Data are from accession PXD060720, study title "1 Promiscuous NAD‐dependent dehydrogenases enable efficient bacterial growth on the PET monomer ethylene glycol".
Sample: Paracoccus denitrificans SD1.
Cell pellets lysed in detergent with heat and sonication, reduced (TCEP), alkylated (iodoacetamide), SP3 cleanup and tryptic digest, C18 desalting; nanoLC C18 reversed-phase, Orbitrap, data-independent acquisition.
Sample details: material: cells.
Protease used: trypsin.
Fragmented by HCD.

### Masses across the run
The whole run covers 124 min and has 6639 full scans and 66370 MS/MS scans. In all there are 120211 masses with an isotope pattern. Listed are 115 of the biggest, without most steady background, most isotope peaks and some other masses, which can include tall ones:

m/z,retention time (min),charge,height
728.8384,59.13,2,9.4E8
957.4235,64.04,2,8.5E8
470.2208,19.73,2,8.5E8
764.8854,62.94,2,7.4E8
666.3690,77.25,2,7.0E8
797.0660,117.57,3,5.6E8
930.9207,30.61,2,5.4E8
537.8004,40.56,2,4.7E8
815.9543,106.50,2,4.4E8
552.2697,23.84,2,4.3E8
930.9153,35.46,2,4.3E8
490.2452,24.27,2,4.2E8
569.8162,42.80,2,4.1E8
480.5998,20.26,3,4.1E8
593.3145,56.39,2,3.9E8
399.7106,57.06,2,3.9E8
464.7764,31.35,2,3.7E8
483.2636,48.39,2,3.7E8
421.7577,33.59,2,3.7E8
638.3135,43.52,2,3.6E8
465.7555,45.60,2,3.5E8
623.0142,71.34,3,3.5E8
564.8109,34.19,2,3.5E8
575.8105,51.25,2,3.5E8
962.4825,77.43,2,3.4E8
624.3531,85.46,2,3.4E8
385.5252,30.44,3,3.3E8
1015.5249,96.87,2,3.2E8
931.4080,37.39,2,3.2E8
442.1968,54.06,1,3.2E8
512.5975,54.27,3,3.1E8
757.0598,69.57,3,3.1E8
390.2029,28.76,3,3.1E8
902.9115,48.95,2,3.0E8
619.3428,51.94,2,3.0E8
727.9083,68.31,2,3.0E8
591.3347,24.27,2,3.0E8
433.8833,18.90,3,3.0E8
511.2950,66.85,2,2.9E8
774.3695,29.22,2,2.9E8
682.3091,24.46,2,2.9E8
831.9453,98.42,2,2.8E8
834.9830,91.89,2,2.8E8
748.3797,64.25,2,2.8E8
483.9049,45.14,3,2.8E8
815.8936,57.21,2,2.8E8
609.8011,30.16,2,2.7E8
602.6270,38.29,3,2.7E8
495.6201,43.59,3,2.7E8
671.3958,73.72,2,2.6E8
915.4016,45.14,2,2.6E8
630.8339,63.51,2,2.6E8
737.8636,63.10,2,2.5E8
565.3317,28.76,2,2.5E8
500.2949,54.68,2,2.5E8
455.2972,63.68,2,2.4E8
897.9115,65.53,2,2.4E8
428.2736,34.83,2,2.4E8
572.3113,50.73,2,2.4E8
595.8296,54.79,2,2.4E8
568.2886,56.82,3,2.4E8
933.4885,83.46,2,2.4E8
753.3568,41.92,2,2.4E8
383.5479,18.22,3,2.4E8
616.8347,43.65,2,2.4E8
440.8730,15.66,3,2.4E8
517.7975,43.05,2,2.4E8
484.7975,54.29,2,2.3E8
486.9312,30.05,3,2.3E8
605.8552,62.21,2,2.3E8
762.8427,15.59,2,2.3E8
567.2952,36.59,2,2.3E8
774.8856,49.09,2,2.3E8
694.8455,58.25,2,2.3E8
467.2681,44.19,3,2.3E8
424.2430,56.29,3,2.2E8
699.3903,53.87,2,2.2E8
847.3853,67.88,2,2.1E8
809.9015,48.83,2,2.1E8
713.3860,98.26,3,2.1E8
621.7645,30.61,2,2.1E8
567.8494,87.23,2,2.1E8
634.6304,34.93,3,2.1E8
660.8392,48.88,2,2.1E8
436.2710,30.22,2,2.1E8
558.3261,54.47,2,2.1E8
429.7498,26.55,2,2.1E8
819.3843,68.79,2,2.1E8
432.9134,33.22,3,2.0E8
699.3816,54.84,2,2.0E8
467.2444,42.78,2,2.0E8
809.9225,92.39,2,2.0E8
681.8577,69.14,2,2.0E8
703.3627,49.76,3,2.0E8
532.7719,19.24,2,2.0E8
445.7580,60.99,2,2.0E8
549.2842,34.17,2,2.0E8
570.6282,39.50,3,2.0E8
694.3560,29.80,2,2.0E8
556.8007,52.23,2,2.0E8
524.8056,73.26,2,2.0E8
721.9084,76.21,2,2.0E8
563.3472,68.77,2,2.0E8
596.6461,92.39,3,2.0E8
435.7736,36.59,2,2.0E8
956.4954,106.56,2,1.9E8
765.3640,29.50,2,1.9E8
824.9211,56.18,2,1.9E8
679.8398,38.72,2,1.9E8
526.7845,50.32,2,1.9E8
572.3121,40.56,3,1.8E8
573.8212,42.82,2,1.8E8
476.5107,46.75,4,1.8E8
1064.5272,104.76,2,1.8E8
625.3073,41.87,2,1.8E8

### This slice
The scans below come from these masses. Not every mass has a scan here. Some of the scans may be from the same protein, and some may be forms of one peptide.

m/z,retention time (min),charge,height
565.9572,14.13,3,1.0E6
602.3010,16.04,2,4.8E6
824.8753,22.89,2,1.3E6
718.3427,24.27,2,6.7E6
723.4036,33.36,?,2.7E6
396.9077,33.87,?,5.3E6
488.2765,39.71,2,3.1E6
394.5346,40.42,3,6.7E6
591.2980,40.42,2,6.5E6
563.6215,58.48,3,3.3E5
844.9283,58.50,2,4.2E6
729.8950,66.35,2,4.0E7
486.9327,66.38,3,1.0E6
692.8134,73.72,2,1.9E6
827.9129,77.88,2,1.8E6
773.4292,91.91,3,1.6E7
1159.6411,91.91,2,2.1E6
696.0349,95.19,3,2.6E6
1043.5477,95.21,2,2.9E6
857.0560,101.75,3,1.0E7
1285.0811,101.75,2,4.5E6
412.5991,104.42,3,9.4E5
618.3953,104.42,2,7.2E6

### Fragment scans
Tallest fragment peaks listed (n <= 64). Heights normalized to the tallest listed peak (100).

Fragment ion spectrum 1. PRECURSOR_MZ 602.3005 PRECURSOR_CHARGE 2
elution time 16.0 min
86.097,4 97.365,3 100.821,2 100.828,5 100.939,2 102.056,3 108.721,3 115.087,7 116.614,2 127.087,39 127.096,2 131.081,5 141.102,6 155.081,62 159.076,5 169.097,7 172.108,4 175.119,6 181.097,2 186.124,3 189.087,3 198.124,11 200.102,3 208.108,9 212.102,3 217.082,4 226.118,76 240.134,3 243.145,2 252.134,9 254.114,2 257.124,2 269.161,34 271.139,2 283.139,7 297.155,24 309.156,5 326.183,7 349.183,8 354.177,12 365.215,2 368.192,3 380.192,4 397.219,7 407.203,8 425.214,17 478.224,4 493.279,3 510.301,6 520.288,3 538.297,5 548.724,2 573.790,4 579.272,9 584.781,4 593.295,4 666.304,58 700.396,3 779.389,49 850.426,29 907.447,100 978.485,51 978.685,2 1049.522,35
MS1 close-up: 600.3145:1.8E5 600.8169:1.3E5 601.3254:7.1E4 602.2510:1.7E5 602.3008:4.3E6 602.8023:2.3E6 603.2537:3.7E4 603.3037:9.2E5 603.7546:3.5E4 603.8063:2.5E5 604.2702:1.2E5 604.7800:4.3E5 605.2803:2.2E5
Proposed sequence: GPAAGAISTESSR
Confidence in the match: 99%
Source protein: Biopolymer transporter ExbB (Pden_1405, A1B1W2)
Identified fragments: y9 907.447 | b3 226.118 | b2 155.081 | y6 666.304 | y10 978.485 | y7 779.389 | a2 127.087 | y11 1049.522 | a4 269.161 | y8 850.426 | b4 297.155 | b6 425.214 | b5 354.177 | a3 198.124 | y5 579.272 | b3-H2O 208.108 | b6-H2O 407.203 | y3 349.183 | a6 397.219 | internal-PA 169.097 | a5 326.183 | a7 510.301 | internal-PA-CO 141.102 | y1 175.119 | b7 538.297 | imm L/I 86.097 | internal-ES 217.082 | y4 478.224 | y12++ 573.790 | parent-H2O++ 593.295 | internal-ST 189.087 | b7-H2O 520.288 | internal-PAA 240.134 | internal-PAAGA 368.192 | imm E 102.056 | internal-AAG 200.102 | internal-AAGA 271.139

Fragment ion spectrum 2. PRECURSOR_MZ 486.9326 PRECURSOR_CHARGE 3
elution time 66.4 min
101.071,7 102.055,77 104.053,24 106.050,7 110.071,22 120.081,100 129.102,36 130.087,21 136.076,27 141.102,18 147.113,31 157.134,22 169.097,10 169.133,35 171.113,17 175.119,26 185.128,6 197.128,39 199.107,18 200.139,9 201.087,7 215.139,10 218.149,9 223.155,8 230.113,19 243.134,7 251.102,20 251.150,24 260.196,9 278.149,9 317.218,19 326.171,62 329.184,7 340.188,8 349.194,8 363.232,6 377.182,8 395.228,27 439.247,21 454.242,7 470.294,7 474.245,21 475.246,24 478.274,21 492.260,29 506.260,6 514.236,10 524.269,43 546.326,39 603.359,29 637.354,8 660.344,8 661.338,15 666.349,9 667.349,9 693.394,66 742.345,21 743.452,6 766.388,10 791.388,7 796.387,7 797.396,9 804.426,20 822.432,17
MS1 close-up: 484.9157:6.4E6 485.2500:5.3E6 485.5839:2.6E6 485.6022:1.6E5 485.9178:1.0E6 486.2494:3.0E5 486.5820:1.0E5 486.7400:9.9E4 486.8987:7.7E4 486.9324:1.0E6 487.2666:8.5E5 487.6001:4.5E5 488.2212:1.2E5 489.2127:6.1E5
Proposed sequence: PTPVELEFTQVAK
Confidence in the match: 99%
Source protein: Transcription termination/antitermination protein NusG (nusG, A1B010)
Identified fragments: imm F 120.081 | imm E 102.055 | y6 693.394 | internal-PVE 326.171 | b5 524.269 | y5 546.326 | y1-H2O 129.102 | y1 147.113 | b4 395.228 | y1-NH3 130.087 | y7-H2O 804.426 | y3 317.218 | b2 199.107 | a2 171.113 | y7 822.432 | y2-H2O 200.139 | b3-H2O 278.149 | y2 218.149 | b6 637.354 | internal-FTQ 377.182 | imm Q 101.071 | internal-TQV 329.184 | b5-H2O 506.260

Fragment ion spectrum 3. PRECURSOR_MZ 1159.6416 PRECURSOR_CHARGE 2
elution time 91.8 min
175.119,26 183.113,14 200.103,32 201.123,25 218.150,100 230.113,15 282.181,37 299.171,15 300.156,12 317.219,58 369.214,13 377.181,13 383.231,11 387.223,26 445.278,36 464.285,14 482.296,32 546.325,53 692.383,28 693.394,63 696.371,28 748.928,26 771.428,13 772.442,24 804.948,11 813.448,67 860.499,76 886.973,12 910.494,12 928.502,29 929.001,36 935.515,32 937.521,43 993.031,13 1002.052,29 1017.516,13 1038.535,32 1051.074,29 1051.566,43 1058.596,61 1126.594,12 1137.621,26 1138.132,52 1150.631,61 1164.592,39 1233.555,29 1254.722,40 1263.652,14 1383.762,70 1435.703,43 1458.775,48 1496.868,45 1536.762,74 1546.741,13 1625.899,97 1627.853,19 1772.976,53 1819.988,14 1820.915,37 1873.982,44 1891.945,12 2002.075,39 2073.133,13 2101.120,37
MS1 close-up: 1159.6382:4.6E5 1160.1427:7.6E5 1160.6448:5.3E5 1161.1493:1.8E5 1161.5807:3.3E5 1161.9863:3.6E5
Relative to scan 2, the neutral mass is about 859.49 Da heavier. Shared peaks include that scan's y2, y3, y5 and y6. Moved by the same mass: that scan's b2 to 1058.596 (b10 here), b4 to 1254.722 (b12 here), b5 to 1383.762 (b13 here), b6 to 1496.868 (b14 here).
Proposed sequence: VTVSIFGRPTPVELEFTQVAK
Confidence in the match: 99%
Source protein: Transcription termination/antitermination protein NusG (nusG, A1B010)
Identified fragments: y2 218.150 | b15 1625.899 | b8 860.499 | b13 1383.762 | b15++ 813.448 | y6 693.394 | parent-H2O++ 1150.631 | b10 1058.596 | y3 317.219 | b16 1772.976 | y5 546.325 | y13 1458.775 | b14 1496.868 | b17 1873.982 | b17++ 937.521 | b12 1254.722 | b18 2002.075 | b3-H2O 282.181 | b19 2101.120 | b17-NH3++ 929.001 | y4 445.278 | b5-H2O 482.296 | y8 935.515 | b17-H2O++ 928.502 | b19++ 1051.074 | b13++ 692.383 | b11-H2O 1137.621 | b14++ 748.928 | b4 387.223 | b2 201.123 | internal-QVA 299.171 | internal-TQ 230.113 | b2-H2O 183.113 | a19 2073.133 | internal-FTQ 377.181 | b4-H2O 369.214 | b18-NH3++ 993.031 | b16++ 886.973 | b15-NH3++ 804.948

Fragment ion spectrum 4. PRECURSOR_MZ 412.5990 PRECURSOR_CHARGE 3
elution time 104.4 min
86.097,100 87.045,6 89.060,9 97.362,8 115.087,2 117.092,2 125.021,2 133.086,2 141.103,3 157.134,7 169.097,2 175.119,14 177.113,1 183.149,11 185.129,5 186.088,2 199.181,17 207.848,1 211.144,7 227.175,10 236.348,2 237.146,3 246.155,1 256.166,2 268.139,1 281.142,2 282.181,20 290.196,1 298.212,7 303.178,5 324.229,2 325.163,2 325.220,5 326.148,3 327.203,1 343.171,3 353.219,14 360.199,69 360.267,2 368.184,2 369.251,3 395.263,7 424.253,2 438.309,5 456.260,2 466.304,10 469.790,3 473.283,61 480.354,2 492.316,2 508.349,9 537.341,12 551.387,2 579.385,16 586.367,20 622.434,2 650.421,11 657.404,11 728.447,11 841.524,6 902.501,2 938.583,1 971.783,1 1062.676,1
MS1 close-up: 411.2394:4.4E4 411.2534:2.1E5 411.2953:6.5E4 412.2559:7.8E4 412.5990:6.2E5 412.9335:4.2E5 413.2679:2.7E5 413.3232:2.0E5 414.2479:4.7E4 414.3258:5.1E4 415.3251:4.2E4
Proposed sequence: LLAPLAALLGQR
Confidence in the match: 99%
Source protein: Biopolymer transporter ExbB (Pden_1405, A1B1W2)
Identified fragments: imm L/I 86.097 | y3 360.199 | y4 473.283 | y5 586.367 | internal-LAP 282.181 | a2 199.181 | b6 579.385 | y1 175.119 | internal-APLA 353.219 | internal-PL-CO 183.149 | y7 728.447 | b7 650.421 | y6 657.404 | b2 227.175 | internal-PLAAL 466.304 | b5 508.349 | b4 395.263 | internal-LA-CO 157.134 | internal-PL 211.144 | b3 298.212 | y8 841.524 | internal-LA 185.129 | y2 303.178 | y9++ 469.790 | y4++ 237.146 | internal-LAAL 369.251 | internal-AP-CO 141.103 | y3-NH3 343.171 | a5 480.354 | internal-LAA 256.166 | internal-AP 169.097 | internal-GQ 186.088 | a6 551.387 | y4-NH3 456.260 | y9 938.583

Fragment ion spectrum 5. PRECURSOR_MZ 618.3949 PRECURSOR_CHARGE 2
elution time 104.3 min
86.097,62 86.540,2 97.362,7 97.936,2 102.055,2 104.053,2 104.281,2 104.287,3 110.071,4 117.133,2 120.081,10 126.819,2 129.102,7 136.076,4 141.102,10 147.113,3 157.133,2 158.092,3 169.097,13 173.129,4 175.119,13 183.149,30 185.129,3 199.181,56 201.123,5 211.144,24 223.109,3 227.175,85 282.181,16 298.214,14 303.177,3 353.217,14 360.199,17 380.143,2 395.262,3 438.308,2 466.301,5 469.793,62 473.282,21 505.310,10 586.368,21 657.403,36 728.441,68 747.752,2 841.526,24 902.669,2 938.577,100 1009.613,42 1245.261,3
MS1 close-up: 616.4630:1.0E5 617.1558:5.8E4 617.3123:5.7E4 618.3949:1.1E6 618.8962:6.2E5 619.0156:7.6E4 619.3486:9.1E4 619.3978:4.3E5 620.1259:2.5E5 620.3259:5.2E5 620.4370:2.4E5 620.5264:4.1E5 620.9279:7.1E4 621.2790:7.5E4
The same neutral mass as scan 4, at another charge and at about the same time. Recurring here: that scan's y3, y4, y5, y6, y7, y8, y9 and y9++.
Proposed sequence: LLAPLAALLGQR
Confidence in the match: 99%
Source protein: Biopolymer transporter ExbB (Pden_1405, A1B1W2)
Identified fragments: y9 938.577 | b2 227.175 | y7 728.441 | imm L/I 86.097 | y9++ 469.793 | a2 199.181 | y10 1009.613 | y6 657.403 | internal-PL-CO 183.149 | y8 841.526 | internal-PL 211.144 | y4 473.282 | y5 586.368 | y3 360.199 | internal-LAP 282.181 | b3 298.214 | internal-APLA 353.217 | internal-AP 169.097 | y1 175.119 | internal-AP-CO 141.102 | y10++ 505.310 | internal-PLAAL 466.301 | y2 303.177 | b4 395.262 | internal-LA 185.129 | y1-NH3 158.092 | internal-LA-CO 157.133

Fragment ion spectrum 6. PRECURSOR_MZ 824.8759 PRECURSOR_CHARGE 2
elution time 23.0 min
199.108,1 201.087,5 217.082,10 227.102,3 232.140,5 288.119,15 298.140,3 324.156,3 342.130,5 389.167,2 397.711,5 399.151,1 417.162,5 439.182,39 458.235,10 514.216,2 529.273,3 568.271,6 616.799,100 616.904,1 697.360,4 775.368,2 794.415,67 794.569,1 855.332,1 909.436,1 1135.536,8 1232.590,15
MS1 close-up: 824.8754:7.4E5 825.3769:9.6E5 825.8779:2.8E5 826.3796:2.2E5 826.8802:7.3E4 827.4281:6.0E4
Proposed sequence: TDAEPPEDPPAAPEGR
Confidence in the match: 99%
Source protein: Biopolymer transporter ExbB (Pden_1405, A1B1W2)
Identified fragments: y12++ 616.799 | y8 794.415 | internal-PPED 439.182 | y12 1232.590 | b3 288.119 | y4 458.235 | b2 217.082 | y11 1135.536 | y11++ 568.271 | y8++ 397.711 | internal-AE 201.087 | y2 232.140 | b4 417.162 | internal-PED 342.130 | y7 697.360 | internal-EP 227.102 | internal-AEP 298.140 | y5 529.273 | internal-EPP 324.156 | a4 389.167 | b5 514.216 | y9 909.436 | b4-H2O 399.151 | internal-EP-CO 199.108 | b8 855.332

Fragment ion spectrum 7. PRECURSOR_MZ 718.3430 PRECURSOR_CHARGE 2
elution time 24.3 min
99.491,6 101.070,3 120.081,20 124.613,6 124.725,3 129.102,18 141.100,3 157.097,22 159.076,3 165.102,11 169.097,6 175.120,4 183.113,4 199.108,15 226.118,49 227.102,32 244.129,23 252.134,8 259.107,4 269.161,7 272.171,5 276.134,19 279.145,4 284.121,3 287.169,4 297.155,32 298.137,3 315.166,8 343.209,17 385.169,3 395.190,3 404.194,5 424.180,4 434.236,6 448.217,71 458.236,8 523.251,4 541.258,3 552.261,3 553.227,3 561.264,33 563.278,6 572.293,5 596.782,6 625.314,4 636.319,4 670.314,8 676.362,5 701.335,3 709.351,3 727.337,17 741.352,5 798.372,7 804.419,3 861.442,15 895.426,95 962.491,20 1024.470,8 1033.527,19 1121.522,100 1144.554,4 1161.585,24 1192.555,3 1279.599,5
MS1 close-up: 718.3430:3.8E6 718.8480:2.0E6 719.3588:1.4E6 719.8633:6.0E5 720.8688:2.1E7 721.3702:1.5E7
Proposed sequence: GVSAPEPAGPDDAPR
Confidence in the match: 99%
Source protein: Biopolymer transporter ExbB (Pden_1405, A1B1W2)
Identified fragments: y11 1121.522 | y9 895.426 | y9++ 448.217 | b3-H2O 226.118 | y11++ 561.264 | internal-PE 227.102 | b4-H2O 297.155 | b3 244.129 | b2 157.097 | a2 129.102 | y7 727.337 | y3 343.209 | internal-PE-CO 199.108 | y6 670.314 | y10 1024.470 | b4 315.166 | y4 458.236 | y8 798.372 | y12++ 596.782 | internal-AP 169.097 | y13 1279.599 | y2 272.171 | a4 287.169 | b6-H2O 523.251 | y1 175.120 | y12 1192.555 | b8 709.351 | y11-H2O++ 552.261 | internal-SA 159.076 | internal-APEP 395.190 | internal-APE 298.137 | internal-PAGPDD 553.227 | b6 541.258 | internal-DAP 284.121 | internal-SAPE 385.169
Likely interfering peptide: FQQATGQLESTAR (2+), giving b2 276.134 | b3 404.194 | y4 434.236 | y5 563.278 | y6 676.362 | y7 804.419 | y8 861.442 | y9 962.491 | y10 1033.527 | y11 1161.585

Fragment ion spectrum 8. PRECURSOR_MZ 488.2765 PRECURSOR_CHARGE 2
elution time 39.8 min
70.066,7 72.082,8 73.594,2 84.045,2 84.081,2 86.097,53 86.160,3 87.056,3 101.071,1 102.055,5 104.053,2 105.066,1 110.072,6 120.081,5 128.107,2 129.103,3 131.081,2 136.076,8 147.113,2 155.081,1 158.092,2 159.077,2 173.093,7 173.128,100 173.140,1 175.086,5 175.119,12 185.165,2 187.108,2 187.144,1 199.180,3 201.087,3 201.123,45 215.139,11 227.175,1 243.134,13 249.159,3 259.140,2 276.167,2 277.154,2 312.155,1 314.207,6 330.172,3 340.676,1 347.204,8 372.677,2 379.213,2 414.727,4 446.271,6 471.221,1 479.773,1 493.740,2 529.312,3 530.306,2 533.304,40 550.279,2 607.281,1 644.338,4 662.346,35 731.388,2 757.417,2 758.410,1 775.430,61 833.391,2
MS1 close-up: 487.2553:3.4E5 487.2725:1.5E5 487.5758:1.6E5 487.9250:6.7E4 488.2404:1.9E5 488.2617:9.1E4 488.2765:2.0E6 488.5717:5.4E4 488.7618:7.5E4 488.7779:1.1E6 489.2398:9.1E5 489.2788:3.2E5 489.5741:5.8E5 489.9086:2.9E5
Proposed sequence: SILESVATR
Confidence in the match: 99%
Source protein: Biopolymer transporter ExbB (Pden_1405, A1B1W2)
Identified fragments: a2 173.128 | y7 775.430 | imm L/I 86.097 | b2 201.123 | y5 533.304 | y6 662.346 | internal-LE 243.134 | y1 175.119 | internal-LE-CO 215.139 | imm V 72.082 | y3 347.204 | internal-AT 173.093 | y4 446.271 | b3 314.207 | imm E 102.055 | y6-H2O 644.338 | internal-IL-CO 199.180 | y2 276.167 | y7-H2O++ 379.213 | internal-SV 187.108 | y7-H2O 757.417 | y1-NH3 158.092 | imm E-H2O 84.045 | y2-NH3 259.140 | internal-IL 227.175 | y7-NH3 758.410 | internal-AT-H2O 155.081

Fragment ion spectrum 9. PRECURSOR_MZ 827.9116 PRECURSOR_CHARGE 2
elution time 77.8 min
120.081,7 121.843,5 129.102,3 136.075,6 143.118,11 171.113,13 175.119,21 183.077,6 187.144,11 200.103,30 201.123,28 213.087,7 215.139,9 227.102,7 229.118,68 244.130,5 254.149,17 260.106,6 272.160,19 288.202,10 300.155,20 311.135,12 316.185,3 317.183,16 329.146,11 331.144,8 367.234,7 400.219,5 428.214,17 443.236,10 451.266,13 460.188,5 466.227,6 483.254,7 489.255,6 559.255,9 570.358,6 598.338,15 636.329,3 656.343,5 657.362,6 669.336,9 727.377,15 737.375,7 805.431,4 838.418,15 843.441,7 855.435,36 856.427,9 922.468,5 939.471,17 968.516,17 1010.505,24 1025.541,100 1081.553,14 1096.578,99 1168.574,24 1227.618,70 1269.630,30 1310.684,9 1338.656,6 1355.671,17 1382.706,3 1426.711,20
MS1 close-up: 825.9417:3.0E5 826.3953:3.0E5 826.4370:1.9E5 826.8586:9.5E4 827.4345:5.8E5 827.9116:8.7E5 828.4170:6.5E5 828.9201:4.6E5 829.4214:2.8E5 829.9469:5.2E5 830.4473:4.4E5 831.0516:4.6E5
Proposed sequence: VEAQMAGLQEFYLR
Confidence in the match: 90%
Source protein: Biopolymer transporter ExbB (Pden_1405, A1B1W2)
Identified fragments: y8 1025.541 | y9 1096.578 | y10 1227.618 | b2 229.118 | y6 855.435 | internal-AQ 200.103 | a2 201.123 | y1 175.119 | y12 1426.711 | b3 300.155 | a3 272.160 | y11 1355.671 | y7 968.516 | b4 428.214 | y5 727.377 | y4 598.338 | internal-GL 171.113 | y3 451.266 | internal-EAQ-H2O 311.135 | internal-EAQ 329.146 | internal-GL-CO 143.118 | y2 288.202 | y11-H2O++ 669.336 | b5 559.255 | internal-AQM 331.144 | imm F 120.081 | y11-NH3 1338.656 | imm Y 136.075 | internal-QM 260.106 | internal-EAQM 460.188 | a4 400.219

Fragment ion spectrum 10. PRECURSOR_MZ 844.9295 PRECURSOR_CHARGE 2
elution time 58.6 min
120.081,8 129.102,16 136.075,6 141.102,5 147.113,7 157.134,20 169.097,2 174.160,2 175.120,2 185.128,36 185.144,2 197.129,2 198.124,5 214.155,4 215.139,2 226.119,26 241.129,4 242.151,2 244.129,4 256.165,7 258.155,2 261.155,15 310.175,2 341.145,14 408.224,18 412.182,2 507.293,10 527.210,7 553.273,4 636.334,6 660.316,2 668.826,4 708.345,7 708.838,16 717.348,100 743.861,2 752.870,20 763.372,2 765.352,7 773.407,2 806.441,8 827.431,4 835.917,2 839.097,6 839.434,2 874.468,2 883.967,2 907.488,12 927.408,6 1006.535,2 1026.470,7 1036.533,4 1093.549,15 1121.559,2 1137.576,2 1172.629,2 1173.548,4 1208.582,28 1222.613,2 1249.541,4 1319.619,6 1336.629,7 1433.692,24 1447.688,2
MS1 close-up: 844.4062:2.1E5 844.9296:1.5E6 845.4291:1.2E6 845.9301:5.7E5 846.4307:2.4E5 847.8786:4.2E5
Proposed sequence: ALAPQDGETGLEVFNK
Confidence in the match: 99%
Source protein: Biopolymer transporter ExbB (Pden_1405, A1B1W2)
Identified fragments: y13++ 717.348 | b2 185.128 | y11 1208.582 | internal-PQ 226.119 | y13 1433.692 | y14++ 752.870 | a2 157.134 | y3 408.224 | y1-H2O 129.102 | y13-NH3++ 708.838 | y2 261.155 | y10 1093.549 | internal-PQD 341.145 | y8 907.488 | y4 507.293 | y7 806.441 | imm F 120.081 | b3 256.165 | y13-H2O++ 708.345 | y1 147.113 | internal-PQDGE 527.210 | y12 1336.629 | y5 636.334 | y12-NH3 1319.619 | internal-PQ-CO 198.124 | internal-AP-CO 141.102 | y2-NH3 244.129 | y12++ 668.826 | y9 1036.533 | internal-AP 169.097 | y14-H2O++ 743.861 | y12-NH3++ 660.316 | parent-H2O++ 835.917 | internal-APQD 412.182

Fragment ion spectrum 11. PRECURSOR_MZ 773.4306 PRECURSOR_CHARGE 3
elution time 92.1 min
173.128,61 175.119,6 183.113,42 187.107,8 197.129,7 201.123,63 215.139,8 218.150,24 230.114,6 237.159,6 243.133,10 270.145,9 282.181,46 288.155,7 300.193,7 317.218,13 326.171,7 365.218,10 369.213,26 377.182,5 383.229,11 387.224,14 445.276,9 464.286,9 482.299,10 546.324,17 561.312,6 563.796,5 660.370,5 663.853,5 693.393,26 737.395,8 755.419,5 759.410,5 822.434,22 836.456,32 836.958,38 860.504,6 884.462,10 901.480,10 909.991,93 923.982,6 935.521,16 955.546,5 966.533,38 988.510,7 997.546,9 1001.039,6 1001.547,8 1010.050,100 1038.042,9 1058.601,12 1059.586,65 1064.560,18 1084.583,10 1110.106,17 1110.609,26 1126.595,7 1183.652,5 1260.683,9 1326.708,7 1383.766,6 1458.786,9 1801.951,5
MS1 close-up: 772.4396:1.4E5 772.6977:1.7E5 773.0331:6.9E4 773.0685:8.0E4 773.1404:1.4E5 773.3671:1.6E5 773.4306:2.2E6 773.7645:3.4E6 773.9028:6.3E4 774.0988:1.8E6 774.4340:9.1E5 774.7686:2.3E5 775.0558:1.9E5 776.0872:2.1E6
Same neutral mass as scan 3, in a different charge state and at about the same time. Recurring here: that scan's b13, y2, y3, y4, y5, y6, y8 and y13.
Proposed sequence: VTVSIFGRPTPVELEFTQVAK
Confidence in the match: 99%
Source protein: Transcription termination/antitermination protein NusG (nusG, A1B010)
Identified fragments: y18++ 1010.050 | y16++ 909.991 | y19++ 1059.586 | b2 201.123 | a2 173.128 | b3-H2O 282.181 | b2-H2O 183.113 | y15++ iso1 836.958 | y17++ 966.533 | y15++ 836.456 | b4-H2O 369.213 | y20++ iso1 1110.609 | y6 693.393 | y2 218.150 | y7 822.434 | y9 1064.560 | y20++ 1110.106 | y5 546.324 | y8 935.521 | b4 387.224 | y3 317.218 | b10 1058.601 | internal-EL 243.133 | y16-NH3++ 901.480 | b5-H2O 482.299 | y13 1458.786 | internal-TVS-H2O 270.145 | y11 1260.683 | y4 445.276 | internal-VS 187.107 | y18-H2O++ iso1 1001.547 | internal-EL-CO 215.139 | internal-PV 197.129 | b3 300.193 | internal-TVS 288.155 | internal-PVE 326.171 | b8 860.504 | internal-TQ 230.114 | y18-H2O++ 1001.039 | b13 1383.766 | y16-NH3 1801.951 | internal-FTQ 377.182

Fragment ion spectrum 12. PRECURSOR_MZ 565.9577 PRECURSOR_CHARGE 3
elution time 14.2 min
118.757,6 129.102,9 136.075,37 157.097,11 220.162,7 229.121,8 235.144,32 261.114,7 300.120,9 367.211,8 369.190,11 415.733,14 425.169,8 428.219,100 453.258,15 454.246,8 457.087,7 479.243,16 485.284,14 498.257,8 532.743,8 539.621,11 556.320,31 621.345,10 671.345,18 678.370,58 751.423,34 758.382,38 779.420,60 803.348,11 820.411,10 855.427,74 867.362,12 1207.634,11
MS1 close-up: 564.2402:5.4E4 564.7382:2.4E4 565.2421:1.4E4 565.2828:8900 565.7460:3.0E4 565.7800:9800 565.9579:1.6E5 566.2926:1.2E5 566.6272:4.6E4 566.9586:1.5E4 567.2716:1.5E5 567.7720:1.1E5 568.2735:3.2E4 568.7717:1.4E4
Proposed sequence: not identified

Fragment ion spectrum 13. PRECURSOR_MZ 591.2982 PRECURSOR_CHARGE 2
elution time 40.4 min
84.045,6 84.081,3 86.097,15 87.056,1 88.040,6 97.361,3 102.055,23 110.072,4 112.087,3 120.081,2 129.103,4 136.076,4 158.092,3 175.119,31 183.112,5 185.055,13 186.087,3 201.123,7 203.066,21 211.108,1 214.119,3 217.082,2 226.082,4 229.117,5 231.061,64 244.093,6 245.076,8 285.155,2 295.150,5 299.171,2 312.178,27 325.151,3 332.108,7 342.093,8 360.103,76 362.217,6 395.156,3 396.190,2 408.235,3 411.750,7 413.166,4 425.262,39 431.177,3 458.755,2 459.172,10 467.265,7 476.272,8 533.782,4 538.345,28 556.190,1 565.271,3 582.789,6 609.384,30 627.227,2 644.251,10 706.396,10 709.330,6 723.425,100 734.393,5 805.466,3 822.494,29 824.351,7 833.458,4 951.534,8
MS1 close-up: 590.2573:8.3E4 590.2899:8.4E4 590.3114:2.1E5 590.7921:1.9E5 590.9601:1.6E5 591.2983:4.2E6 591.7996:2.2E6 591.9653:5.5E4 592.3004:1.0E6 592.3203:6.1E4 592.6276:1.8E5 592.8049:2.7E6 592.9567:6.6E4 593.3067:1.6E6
Proposed sequence: DDEVNAILHR
Confidence in the match: 99%
Source protein: Transcription termination/antitermination protein NusG (nusG, A1B010)
Identified fragments: y6 723.425 | b3 360.103 | b2 231.061 | y3 425.262 | y1 175.119 | y5 609.384 | y7 822.494 | y4 538.345 | y2 312.178 | imm E 102.055 | a2 203.066 | imm L/I 86.097 | y6-NH3 706.396 | b6 644.251 | b4 459.172 | y8 951.534 | b3-H2O 342.093 | internal-DE 245.076 | y8++ 476.272 | y8-H2O++ 467.265 | a3 332.108 | internal-EV-CO 201.123 | y7++ 411.750 | imm E-H2O 84.045 | a1 88.040 | parent-NH3++ 582.789 | y6++ 362.217 | y2-NH3 295.150 | internal-EV 229.117 | imm H 110.072 | y9++ 533.782 | a4 431.177 | internal-VN 214.119 | y7-NH3 805.466 | internal-NA 186.087 | y3-NH3 408.235 | y1-NH3 158.092 | imm R-NH3 112.087 | internal-VNA 285.155 | internal-NAI 299.171 | b6-NH3 627.227 | internal-DE-CO 217.082 | b5-NH3 556.190 | internal-EV-H2O 211.108 | imm N 87.056

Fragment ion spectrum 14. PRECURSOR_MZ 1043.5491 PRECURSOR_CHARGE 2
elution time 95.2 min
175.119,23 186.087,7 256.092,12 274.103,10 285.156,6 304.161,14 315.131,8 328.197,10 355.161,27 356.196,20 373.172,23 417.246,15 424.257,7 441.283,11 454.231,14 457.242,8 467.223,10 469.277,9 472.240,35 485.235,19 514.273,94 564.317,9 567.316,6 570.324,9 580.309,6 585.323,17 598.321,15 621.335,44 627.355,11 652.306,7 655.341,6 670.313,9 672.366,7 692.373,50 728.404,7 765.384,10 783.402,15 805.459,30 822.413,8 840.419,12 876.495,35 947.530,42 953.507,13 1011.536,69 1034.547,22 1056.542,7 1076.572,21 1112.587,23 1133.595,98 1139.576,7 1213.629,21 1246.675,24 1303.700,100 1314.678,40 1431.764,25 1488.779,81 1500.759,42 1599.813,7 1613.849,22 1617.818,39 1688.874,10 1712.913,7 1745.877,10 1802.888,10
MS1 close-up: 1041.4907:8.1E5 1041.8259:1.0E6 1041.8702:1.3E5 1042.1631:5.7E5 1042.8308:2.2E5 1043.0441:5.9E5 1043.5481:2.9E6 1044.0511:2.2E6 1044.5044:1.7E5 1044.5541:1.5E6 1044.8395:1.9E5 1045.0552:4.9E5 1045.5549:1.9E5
Proposed sequence: IGLGGAEGQGLGEAALAGFIER
Confidence in the match: 99%
Source protein: Biopolymer transporter ExbB (Pden_1405, A1B1W2)
Identified fragments: y13 1303.700 | y11 1133.595 | y15 1488.779 | y6 692.373 | y5 621.335 | y9 947.530 | y16 1617.818 | y8 876.495 | y7 805.459 | y14 1431.764 | y12 1246.675 | y1 175.119 | parent-H2O++ 1034.547 | y10 1076.572 | internal-GQGL 356.196 | y3 417.246 | b7 598.321 | b9 783.402 | y2 304.161 | b11 953.507 | b10 840.419 | a6 441.283 | b9-H2O 765.384 | y17 1688.874 | y19 1802.888 | y18 1745.877 | a7 570.324 | b6 469.277 | y4 564.317 | b10-H2O 822.413 | internal-EGQ 315.131 | internal-GQ 186.087 | b13 1139.576 | y16-H2O 1599.813 | b8 655.341 | internal-GLGG 285.156 | b7-H2O 580.309
Likely interfering peptide: DASVVIWTTTPWTIPQNR (2+), giving b3 274.103 | b4 373.172 | b5 472.240 | y4 514.273 | b6 585.323 | y5 627.355 | y6 728.404 | y8 1011.536 | y9 1112.587 | y10 1213.629 | y11 1314.678 | y12 1500.759 | y13 1613.849 | y14 1712.913

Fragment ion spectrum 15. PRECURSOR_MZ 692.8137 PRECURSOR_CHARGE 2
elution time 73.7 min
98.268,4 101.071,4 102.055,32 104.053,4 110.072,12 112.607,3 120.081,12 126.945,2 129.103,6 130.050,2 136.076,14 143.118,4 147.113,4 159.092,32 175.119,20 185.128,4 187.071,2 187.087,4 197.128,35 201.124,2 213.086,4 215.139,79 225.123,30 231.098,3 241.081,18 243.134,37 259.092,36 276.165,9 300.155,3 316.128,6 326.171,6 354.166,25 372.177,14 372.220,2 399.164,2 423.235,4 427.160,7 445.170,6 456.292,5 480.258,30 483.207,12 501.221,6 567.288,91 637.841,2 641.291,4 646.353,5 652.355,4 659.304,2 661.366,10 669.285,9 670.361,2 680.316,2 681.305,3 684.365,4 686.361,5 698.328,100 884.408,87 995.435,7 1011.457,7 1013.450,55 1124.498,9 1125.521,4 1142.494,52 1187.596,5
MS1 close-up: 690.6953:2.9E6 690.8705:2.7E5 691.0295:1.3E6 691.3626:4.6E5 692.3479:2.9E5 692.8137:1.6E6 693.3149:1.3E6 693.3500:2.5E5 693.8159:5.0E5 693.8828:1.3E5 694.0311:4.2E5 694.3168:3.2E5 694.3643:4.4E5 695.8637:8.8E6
Proposed sequence: ELEEWMSGFTR
Confidence in the match: 99%
Source protein: Biopolymer transporter ExbB (Pden_1405, A1B1W2)
Identified fragments: y6 698.328 | y5 567.288 | y7 884.408 | a2 215.139 | y8 1013.450 | y9 1142.494 | b2 243.134 | internal-EE 259.092 | a1 102.055 | imm W 159.092 | y4 480.258 | b2-H2O 225.123 | b3-H2O 354.166 | y1 175.119 | internal-EE-H2O 241.081 | b3 372.177 | b4-H2O 483.207 | imm F 120.081 | y2 276.165 | b5-H2O 669.285 | internal-EEW-H2O 427.160 | y8-H2O 995.435 | internal-EEW 445.170 | internal-EW 316.128 | b4 501.221 | y3 423.235 | imm M 104.053 | internal-EE-CO 231.098 | y6-NH3 681.305 | y6-H2O 680.316

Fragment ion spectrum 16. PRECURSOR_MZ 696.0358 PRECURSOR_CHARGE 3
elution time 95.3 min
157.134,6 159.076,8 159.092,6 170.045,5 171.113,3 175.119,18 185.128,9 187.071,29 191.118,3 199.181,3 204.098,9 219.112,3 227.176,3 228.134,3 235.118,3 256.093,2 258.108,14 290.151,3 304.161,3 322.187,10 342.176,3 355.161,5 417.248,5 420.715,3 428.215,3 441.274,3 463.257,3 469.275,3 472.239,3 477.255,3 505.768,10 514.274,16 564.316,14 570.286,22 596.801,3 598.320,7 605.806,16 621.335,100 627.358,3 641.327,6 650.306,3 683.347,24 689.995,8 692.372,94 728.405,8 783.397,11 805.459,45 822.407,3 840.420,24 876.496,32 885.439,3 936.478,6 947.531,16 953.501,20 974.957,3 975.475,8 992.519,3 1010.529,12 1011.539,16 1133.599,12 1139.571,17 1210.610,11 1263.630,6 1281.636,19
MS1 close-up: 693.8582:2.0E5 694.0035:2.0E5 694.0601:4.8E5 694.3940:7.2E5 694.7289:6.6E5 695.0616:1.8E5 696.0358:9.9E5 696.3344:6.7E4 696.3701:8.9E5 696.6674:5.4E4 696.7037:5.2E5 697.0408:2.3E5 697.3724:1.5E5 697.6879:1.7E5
Same neutral mass as scan 14, in a different charge state and at about the same time. Shared peaks include scan 14's y3, y4, y5, y6, y7, y8, y9 and y11.
Proposed sequence: IGLGGAEGQGLGEAALAGFIER
Confidence in the match: 99%
Source protein: Biopolymer transporter ExbB (Pden_1405, A1B1W2)
Identified fragments: y5 621.335 | y6 692.372 | y7 805.459 | y8 876.496 | internal-EG 187.071 | b10 840.420 | b11 953.501 | b15 1281.636 | y1 175.119 | b13 1139.571 | y9 947.531 | y4 564.316 | internal-GAE 258.108 | b12 1010.529 | y11 1133.599 | b9 783.397 | b14 1210.610 | internal-AL 185.128 | internal-EG-CO 159.076 | b7 598.320 | internal-AL-CO 157.134 | b15-H2O 1263.630 | b11-NH3 936.478 | y3 417.248 | b10-H2O 822.407 | internal-GLG 228.134 | b2 171.113 | b6 469.275 | y2 304.161 | b12-H2O 992.519

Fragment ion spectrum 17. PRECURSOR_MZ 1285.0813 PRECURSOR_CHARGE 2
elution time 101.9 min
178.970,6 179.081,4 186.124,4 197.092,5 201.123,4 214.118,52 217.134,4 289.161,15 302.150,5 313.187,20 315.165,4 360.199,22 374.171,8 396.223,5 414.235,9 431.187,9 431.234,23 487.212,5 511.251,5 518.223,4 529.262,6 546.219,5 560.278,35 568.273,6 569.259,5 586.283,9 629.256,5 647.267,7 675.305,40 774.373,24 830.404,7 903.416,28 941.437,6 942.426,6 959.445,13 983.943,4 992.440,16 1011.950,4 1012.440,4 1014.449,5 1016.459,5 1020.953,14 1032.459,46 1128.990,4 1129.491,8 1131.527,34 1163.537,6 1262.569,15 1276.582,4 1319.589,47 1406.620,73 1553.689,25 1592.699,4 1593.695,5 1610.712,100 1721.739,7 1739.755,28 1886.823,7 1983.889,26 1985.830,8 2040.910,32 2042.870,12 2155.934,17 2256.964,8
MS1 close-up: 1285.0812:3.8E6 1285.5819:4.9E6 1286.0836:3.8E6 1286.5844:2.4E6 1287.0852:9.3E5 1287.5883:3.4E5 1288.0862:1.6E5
Proposed sequence: VNVTDGPFEGFSGMVEEVDEAANR
Confidence in the match: 99%
Source protein: Transcription termination/antitermination protein NusG (nusG, A1B010)
Identified fragments: y15 1610.712 | y13 1406.620 | b2 214.118 | y12 1319.589 | y9 1032.459 | y6 675.305 | y5 560.278 | y10 1131.527 | y19 2040.910 | y16 1739.755 | y8 903.416 | y18 1983.889 | y14 1553.689 | y7 774.373 | y4 431.234 | y3 360.199 | b3 313.187 | y20 2155.934 | y18++ 992.440 | y2 289.161 | y11 1262.569 | y19++ 1020.953 | b9 959.445 | b4 414.235 | b6 586.283 | y21 2256.964 | y21++ iso1 1129.491 | internal-PFE 374.171 | b8 830.404 | y17 1886.823 | y16-H2O 1721.739 | b9-NH3 942.426 | b5 529.262 | b9-H2O 941.437 | b6-H2O 568.273 | b11 1163.537 | y15-NH3 1593.695 | b4-H2O 396.223 | b5-H2O 511.251 | b2-NH3 197.092 | b6-NH3 569.259 | b10 1016.459 | internal-GPF 302.150 | y9-H2O 1014.449 | a2 186.124 | y19-NH3++ 1012.440 | y15-H2O 1592.699 | y21++ 1128.990 | internal-VT 201.123 | y19-H2O++ 1011.950 | internal-NVT 315.165

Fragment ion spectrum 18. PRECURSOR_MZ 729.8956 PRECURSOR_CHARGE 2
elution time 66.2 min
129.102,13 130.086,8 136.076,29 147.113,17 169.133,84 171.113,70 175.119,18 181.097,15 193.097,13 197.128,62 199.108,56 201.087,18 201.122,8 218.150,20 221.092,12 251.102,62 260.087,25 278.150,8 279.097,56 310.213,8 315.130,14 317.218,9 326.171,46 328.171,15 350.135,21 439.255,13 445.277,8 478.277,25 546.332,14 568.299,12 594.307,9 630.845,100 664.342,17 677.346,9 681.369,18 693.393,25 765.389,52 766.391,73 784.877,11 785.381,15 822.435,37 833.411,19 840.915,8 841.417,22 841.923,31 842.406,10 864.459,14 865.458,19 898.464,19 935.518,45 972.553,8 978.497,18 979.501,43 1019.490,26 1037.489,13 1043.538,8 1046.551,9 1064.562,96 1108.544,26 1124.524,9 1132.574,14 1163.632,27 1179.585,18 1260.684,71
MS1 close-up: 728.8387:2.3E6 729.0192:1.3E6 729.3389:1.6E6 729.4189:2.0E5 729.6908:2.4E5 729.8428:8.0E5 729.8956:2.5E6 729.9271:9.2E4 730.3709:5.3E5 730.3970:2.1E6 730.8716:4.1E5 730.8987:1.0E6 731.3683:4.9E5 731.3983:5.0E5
The same neutral mass as scan 2, at another charge and at about the same time. Recurring here: scan 2's b2, y1, y2, y3, y6 and y7.
Proposed sequence: PTPVELEFTQVAK
Confidence in the match: 99%
Source protein: Transcription termination/antitermination protein NusG (nusG, A1B010)
Identified fragments: y11++ 630.845 | y9 1064.562 | internal-PV-CO 169.133 | b7 766.391 | y11 1260.684 | a2 171.113 | internal-PV 197.128 | b2 199.108 | internal-PVE 326.171 | y8 935.518 | y7 822.435 | y10 1163.632 | y6 693.393 | y2 218.150 | y12++ 681.369 | y1 147.113 | b2-H2O 181.097 | internal-PVEL 439.255 | y1-H2O 129.102 | internal-PVELE 568.299 | y3 317.218 | y9-H2O 1046.551 | y1-NH3 130.086 | b3-H2O 278.150 | y4 445.277 | y2-NH3 201.122

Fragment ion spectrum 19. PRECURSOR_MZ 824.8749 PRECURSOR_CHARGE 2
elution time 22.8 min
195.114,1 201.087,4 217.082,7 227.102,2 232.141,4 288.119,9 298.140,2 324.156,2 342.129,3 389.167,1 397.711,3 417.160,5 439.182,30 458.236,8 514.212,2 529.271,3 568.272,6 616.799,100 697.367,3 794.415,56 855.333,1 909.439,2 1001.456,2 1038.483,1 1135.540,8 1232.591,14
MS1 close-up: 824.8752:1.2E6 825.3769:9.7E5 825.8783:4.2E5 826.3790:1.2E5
The same precursor as scan 6 and at about the same time. Shared peaks include scan 6's y7, y8, y8++, y9, y11, y11++, y12 and y12++.
Proposed sequence: TDAEPPEDPPAAPEGR
Confidence in the match: 99%
Source protein: Biopolymer transporter ExbB (Pden_1405, A1B1W2)
Identified fragments: y12++ 616.799 | y8 794.415 | internal-PPED 439.182 | y12 1232.591 | b3 288.119 | y11 1135.540 | y4 458.236 | b2 217.082 | y11++ 568.272 | b4 417.160 | internal-AE 201.087 | y2 232.141 | y7 697.367 | internal-PED 342.129 | y8++ 397.711 | y5 529.271 | y9 909.439 | internal-EP 227.102 | internal-EPP 324.156 | b5 514.212 | internal-AEP 298.140 | b8 855.333 | a4 389.167 | y10 1038.483 | internal-PP 195.114

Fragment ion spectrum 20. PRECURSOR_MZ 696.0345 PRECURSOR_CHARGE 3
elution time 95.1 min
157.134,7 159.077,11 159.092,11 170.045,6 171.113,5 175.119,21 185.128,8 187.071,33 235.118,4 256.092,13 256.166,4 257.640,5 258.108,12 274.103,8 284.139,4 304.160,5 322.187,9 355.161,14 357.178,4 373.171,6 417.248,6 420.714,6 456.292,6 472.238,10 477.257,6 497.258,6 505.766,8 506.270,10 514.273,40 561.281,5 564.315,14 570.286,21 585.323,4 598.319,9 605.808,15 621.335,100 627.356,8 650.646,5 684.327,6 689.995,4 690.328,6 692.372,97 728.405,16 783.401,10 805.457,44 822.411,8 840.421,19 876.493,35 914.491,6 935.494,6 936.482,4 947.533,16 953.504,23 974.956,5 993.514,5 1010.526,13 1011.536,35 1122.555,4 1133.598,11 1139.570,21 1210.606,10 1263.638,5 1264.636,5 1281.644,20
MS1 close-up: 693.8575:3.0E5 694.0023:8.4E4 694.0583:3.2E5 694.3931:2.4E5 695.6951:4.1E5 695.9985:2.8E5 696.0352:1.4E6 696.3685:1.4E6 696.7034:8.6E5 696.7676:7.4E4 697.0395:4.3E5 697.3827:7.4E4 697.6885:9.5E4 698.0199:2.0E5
Same neutral mass as scan 14, in a different charge state and at about the same time. Recurring here: scan 14's y3, y4, y5, y6, y7, y8, y9 and y11.
Proposed sequence: IGLGGAEGQGLGEAALAGFIER
Confidence in the match: 99%
Source protein: Biopolymer transporter ExbB (Pden_1405, A1B1W2)
Identified fragments: y5 621.335 | y6 692.372 | y7 805.457 | y8 876.493 | internal-EG 187.071 | b11 953.504 | b13 1139.570 | y1 175.119 | b15 1281.644 | b10 840.421 | y9 947.533 | y4 564.315 | b12 1010.526 | internal-GAE 258.108 | y11 1133.598 | internal-EG-CO 159.077 | b9 783.401 | b14 1210.606 | b7 598.319 | internal-AL 185.128 | b10-H2O 822.411 | internal-AL-CO 157.134 | y3 417.248 | b11-H2O 935.494 | y2 304.160 | b2 171.113 | b15-H2O iso1 1264.636 | b15-H2O 1263.638 | b11-NH3 936.482 | internal-GLGE 357.178 | internal-AAL 256.166

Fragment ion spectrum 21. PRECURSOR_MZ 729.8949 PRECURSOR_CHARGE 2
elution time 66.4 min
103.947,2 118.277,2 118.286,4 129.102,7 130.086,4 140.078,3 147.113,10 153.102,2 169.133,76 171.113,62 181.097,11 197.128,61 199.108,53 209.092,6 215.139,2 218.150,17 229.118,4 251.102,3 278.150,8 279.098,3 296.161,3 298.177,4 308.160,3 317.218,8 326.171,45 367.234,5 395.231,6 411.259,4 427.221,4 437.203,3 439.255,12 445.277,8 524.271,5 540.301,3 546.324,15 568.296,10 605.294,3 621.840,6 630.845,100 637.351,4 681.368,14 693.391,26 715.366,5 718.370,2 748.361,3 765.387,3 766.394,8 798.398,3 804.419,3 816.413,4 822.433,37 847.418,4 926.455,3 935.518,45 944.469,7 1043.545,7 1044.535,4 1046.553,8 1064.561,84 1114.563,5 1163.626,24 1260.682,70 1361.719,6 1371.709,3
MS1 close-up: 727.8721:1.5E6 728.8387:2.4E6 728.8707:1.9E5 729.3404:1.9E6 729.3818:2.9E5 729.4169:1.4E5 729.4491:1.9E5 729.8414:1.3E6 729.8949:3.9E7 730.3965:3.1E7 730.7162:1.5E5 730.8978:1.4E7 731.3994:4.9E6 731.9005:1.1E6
Same neutral mass as scan 2, at another charge and at about the same time. The peaks in common include scan 2's b5, b6, y1, y2, y3, y5, y6 and y7.
Proposed sequence: PTPVELEFTQVAK
Confidence in the match: 99%
Source protein: Transcription termination/antitermination protein NusG (nusG, A1B010)
Identified fragments: y11++ 630.845 | y9 1064.561 | internal-PV-CO 169.133 | y11 1260.682 | a2 171.113 | internal-PV 197.128 | b2 199.108 | y8 935.518 | internal-PVE 326.171 | y7 822.433 | y6 693.391 | y10 1163.626 | y2 218.150 | y5 546.324 | y12++ 681.368 | internal-PVEL 439.255 | b2-H2O 181.097 | internal-PVELE 568.296 | y1 147.113 | y4 445.277 | y9-H2O 1046.553 | y3 317.218 | b3-H2O 278.150 | b7 766.394 | y1-H2O 129.102 | y11-H2O++ 621.840 | y12 1361.719 | b4 395.231 | b5 524.271 | internal-PVELEF 715.366 | a4 367.234 | internal-TPV 298.177 | y1-NH3 130.086 | b6 637.351 | internal-VE 229.118 | internal-TPVE 427.221 | y7-H2O 804.419 | internal-PVE-H2O 308.160 | b3 296.161

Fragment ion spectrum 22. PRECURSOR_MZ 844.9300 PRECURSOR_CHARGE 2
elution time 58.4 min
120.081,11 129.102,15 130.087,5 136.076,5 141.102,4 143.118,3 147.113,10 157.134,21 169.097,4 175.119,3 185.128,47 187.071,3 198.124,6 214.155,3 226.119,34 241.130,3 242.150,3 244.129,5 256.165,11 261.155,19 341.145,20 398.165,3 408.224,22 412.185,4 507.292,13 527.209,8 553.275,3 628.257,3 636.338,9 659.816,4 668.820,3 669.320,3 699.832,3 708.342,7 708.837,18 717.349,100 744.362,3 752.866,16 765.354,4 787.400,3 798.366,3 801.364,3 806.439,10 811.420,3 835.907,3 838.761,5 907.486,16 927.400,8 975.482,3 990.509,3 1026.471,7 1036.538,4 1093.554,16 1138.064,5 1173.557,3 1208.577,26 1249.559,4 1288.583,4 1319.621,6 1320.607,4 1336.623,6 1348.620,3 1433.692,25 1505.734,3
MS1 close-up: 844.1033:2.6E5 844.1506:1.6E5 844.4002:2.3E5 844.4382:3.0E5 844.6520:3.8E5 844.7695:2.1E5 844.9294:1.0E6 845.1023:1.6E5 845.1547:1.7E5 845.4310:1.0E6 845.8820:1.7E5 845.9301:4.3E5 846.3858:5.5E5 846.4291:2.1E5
The same precursor as scan 10 and at about the same time. Shared peaks include scan 10's y8, y9, y10, y11, y12++, y13, y13++ and y14++.
Proposed sequence: ALAPQDGETGLEVFNK
Confidence in the match: 99%
Source protein: Biopolymer transporter ExbB (Pden_1405, A1B1W2)
Identified fragments: y13++ 717.349 | b2 185.128 | internal-PQ 226.119 | y11 1208.577 | y13 1433.692 | y3 408.224 | a2 157.134 | internal-PQD 341.145 | y2 261.155 | y13-NH3++ 708.837 | y10 1093.554 | y8 907.486 | y14++ 752.866 | y1-H2O 129.102 | y4 507.292 | b3 256.165 | imm F 120.081 | y7 806.439 | y1 147.113 | y5 636.338 | internal-PQDGE 527.209 | y13-H2O++ 708.342 | internal-PQ-CO 198.124 | y12-NH3 1319.621 | y2-NH3 244.129 | y1-NH3 130.087 | y9 1036.538 | y12-H2O++ 659.816 | internal-AP-CO 141.102 | internal-APQD 412.185 | internal-AP 169.097 | y12++ iso1 669.320 | y12++ 668.820 | internal-GE 187.071 | internal-PQDG 398.165 | internal-PQDGET 628.257

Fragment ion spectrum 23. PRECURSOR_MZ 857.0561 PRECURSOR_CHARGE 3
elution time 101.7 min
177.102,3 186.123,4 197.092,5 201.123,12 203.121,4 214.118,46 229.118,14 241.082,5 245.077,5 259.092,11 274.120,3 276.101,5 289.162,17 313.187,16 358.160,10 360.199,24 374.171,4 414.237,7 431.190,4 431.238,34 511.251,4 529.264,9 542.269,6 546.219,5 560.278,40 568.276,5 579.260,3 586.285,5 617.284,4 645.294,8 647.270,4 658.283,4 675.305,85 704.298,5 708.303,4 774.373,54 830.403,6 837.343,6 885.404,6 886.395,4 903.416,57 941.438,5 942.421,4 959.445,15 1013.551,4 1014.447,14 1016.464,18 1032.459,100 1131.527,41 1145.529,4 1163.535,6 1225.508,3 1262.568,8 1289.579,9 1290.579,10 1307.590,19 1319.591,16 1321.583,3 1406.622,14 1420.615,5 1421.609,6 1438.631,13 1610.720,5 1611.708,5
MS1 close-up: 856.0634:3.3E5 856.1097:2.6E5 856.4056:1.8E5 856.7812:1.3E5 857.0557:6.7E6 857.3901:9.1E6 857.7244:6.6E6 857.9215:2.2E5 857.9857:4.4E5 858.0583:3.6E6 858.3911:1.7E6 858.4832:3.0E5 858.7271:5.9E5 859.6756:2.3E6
Same neutral mass as scan 17, at another charge and at about the same time. Recurring here: scan 17's y7, y8, y9, y10, y11, y12, y13 and y15.
Proposed sequence: VNVTDGPFEGFSGMVEEVDEAANR
Confidence in the match: 99%
Source protein: Transcription termination/antitermination protein NusG (nusG, A1B010)
Identified fragments: y9 1032.459 | y6 675.305 | y8 903.416 | y7 774.373 | b2 214.118 | y10 1131.527 | y5 560.278 | y4 431.238 | y3 360.199 | b13 1307.590 | b10 1016.464 | y2 289.162 | b3 313.187 | y12 1319.591 | b9 959.445 | internal-VE 229.118 | y13 1406.622 | y9-H2O 1014.447 | b14 1438.631 | internal-VT 201.123 | internal-EE 259.092 | b13-H2O iso1 1290.579 | internal-VEE 358.160 | b13-H2O 1289.579 | b5 529.264 | y11 1262.568 | b4 414.237 | y8-H2O 885.404 | b14-NH3 1421.609 | b11 1163.535 | b8 830.403 | y5-H2O 542.269 | b6 586.285 | b2-NH3 197.092 | b9-H2O 941.438 | b6-H2O 568.276 | internal-DE 245.077 | b14-H2O 1420.615 | y15 1610.720 | internal-SGM 276.101 | internal-EE-H2O 241.082 | b5-H2O 511.251 | y6-NH3 658.283 | y8-NH3 886.395 | b9-NH3 942.421 | internal-GPFE 431.190 | a2 186.123 | internal-PFE 374.171 | b11-H2O 1145.529

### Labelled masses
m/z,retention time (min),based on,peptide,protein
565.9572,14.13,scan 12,unknown,-
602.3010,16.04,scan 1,GPAAGAISTESSR,Biopolymer transporter ExbB (A1B1W2)
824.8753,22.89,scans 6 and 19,TDAEPPEDPPAAPEGR,Biopolymer transporter ExbB (A1B1W2)
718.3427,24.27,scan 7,GVSAPEPAGPDDAPR,Biopolymer transporter ExbB (A1B1W2)
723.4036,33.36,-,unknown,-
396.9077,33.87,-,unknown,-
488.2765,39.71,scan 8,SILESVATR,Biopolymer transporter ExbB (A1B1W2)
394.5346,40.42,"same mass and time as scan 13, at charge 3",DDEVNAILHR,nusG
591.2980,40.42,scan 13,DDEVNAILHR,nusG
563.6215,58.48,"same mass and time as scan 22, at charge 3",ALAPQDGETGLEVFNK,Biopolymer transporter ExbB (A1B1W2)
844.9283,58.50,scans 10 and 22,ALAPQDGETGLEVFNK,Biopolymer transporter ExbB (A1B1W2)
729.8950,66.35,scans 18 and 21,PTPVELEFTQVAK,nusG
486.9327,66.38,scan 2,PTPVELEFTQVAK,nusG
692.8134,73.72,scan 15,ELEEWMSGFTR,Biopolymer transporter ExbB (A1B1W2)
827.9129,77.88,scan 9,VEAQMAGLQEFYLR,Biopolymer transporter ExbB (A1B1W2)
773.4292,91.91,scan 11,VTVSIFGRPTPVELEFTQVAK,nusG
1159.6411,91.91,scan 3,VTVSIFGRPTPVELEFTQVAK,nusG
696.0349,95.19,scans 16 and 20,IGLGGAEGQGLGEAALAGFIER,Biopolymer transporter ExbB (A1B1W2)
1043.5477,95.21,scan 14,IGLGGAEGQGLGEAALAGFIER,Biopolymer transporter ExbB (A1B1W2)
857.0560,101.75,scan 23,VNVTDGPFEGFSGMVEEVDEAANR,nusG
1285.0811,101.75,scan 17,VNVTDGPFEGFSGMVEEVDEAANR,nusG
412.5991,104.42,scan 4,LLAPLAALLGQR,Biopolymer transporter ExbB (A1B1W2)
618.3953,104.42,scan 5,LLAPLAALLGQR,Biopolymer transporter ExbB (A1B1W2)

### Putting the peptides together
- Scans 1, 4, 5, 6, 7, 8, 9, 10, 14, 15, 16, 19, 20 and 22: 9 peptides of Biopolymer transporter ExbB (Pden_1405, A1B1W2). These scans cover residues 23-38, 144-192, 232-247 and 293-339 of its 569 residues.
- Scans 2, 3, 11, 13, 17, 18, 21 and 23: 4 peptides of Transcription termination/antitermination protein NusG (nusG, A1B010). These scans cover residues 100-109, 131-154 and 157-177 of its 179 residues.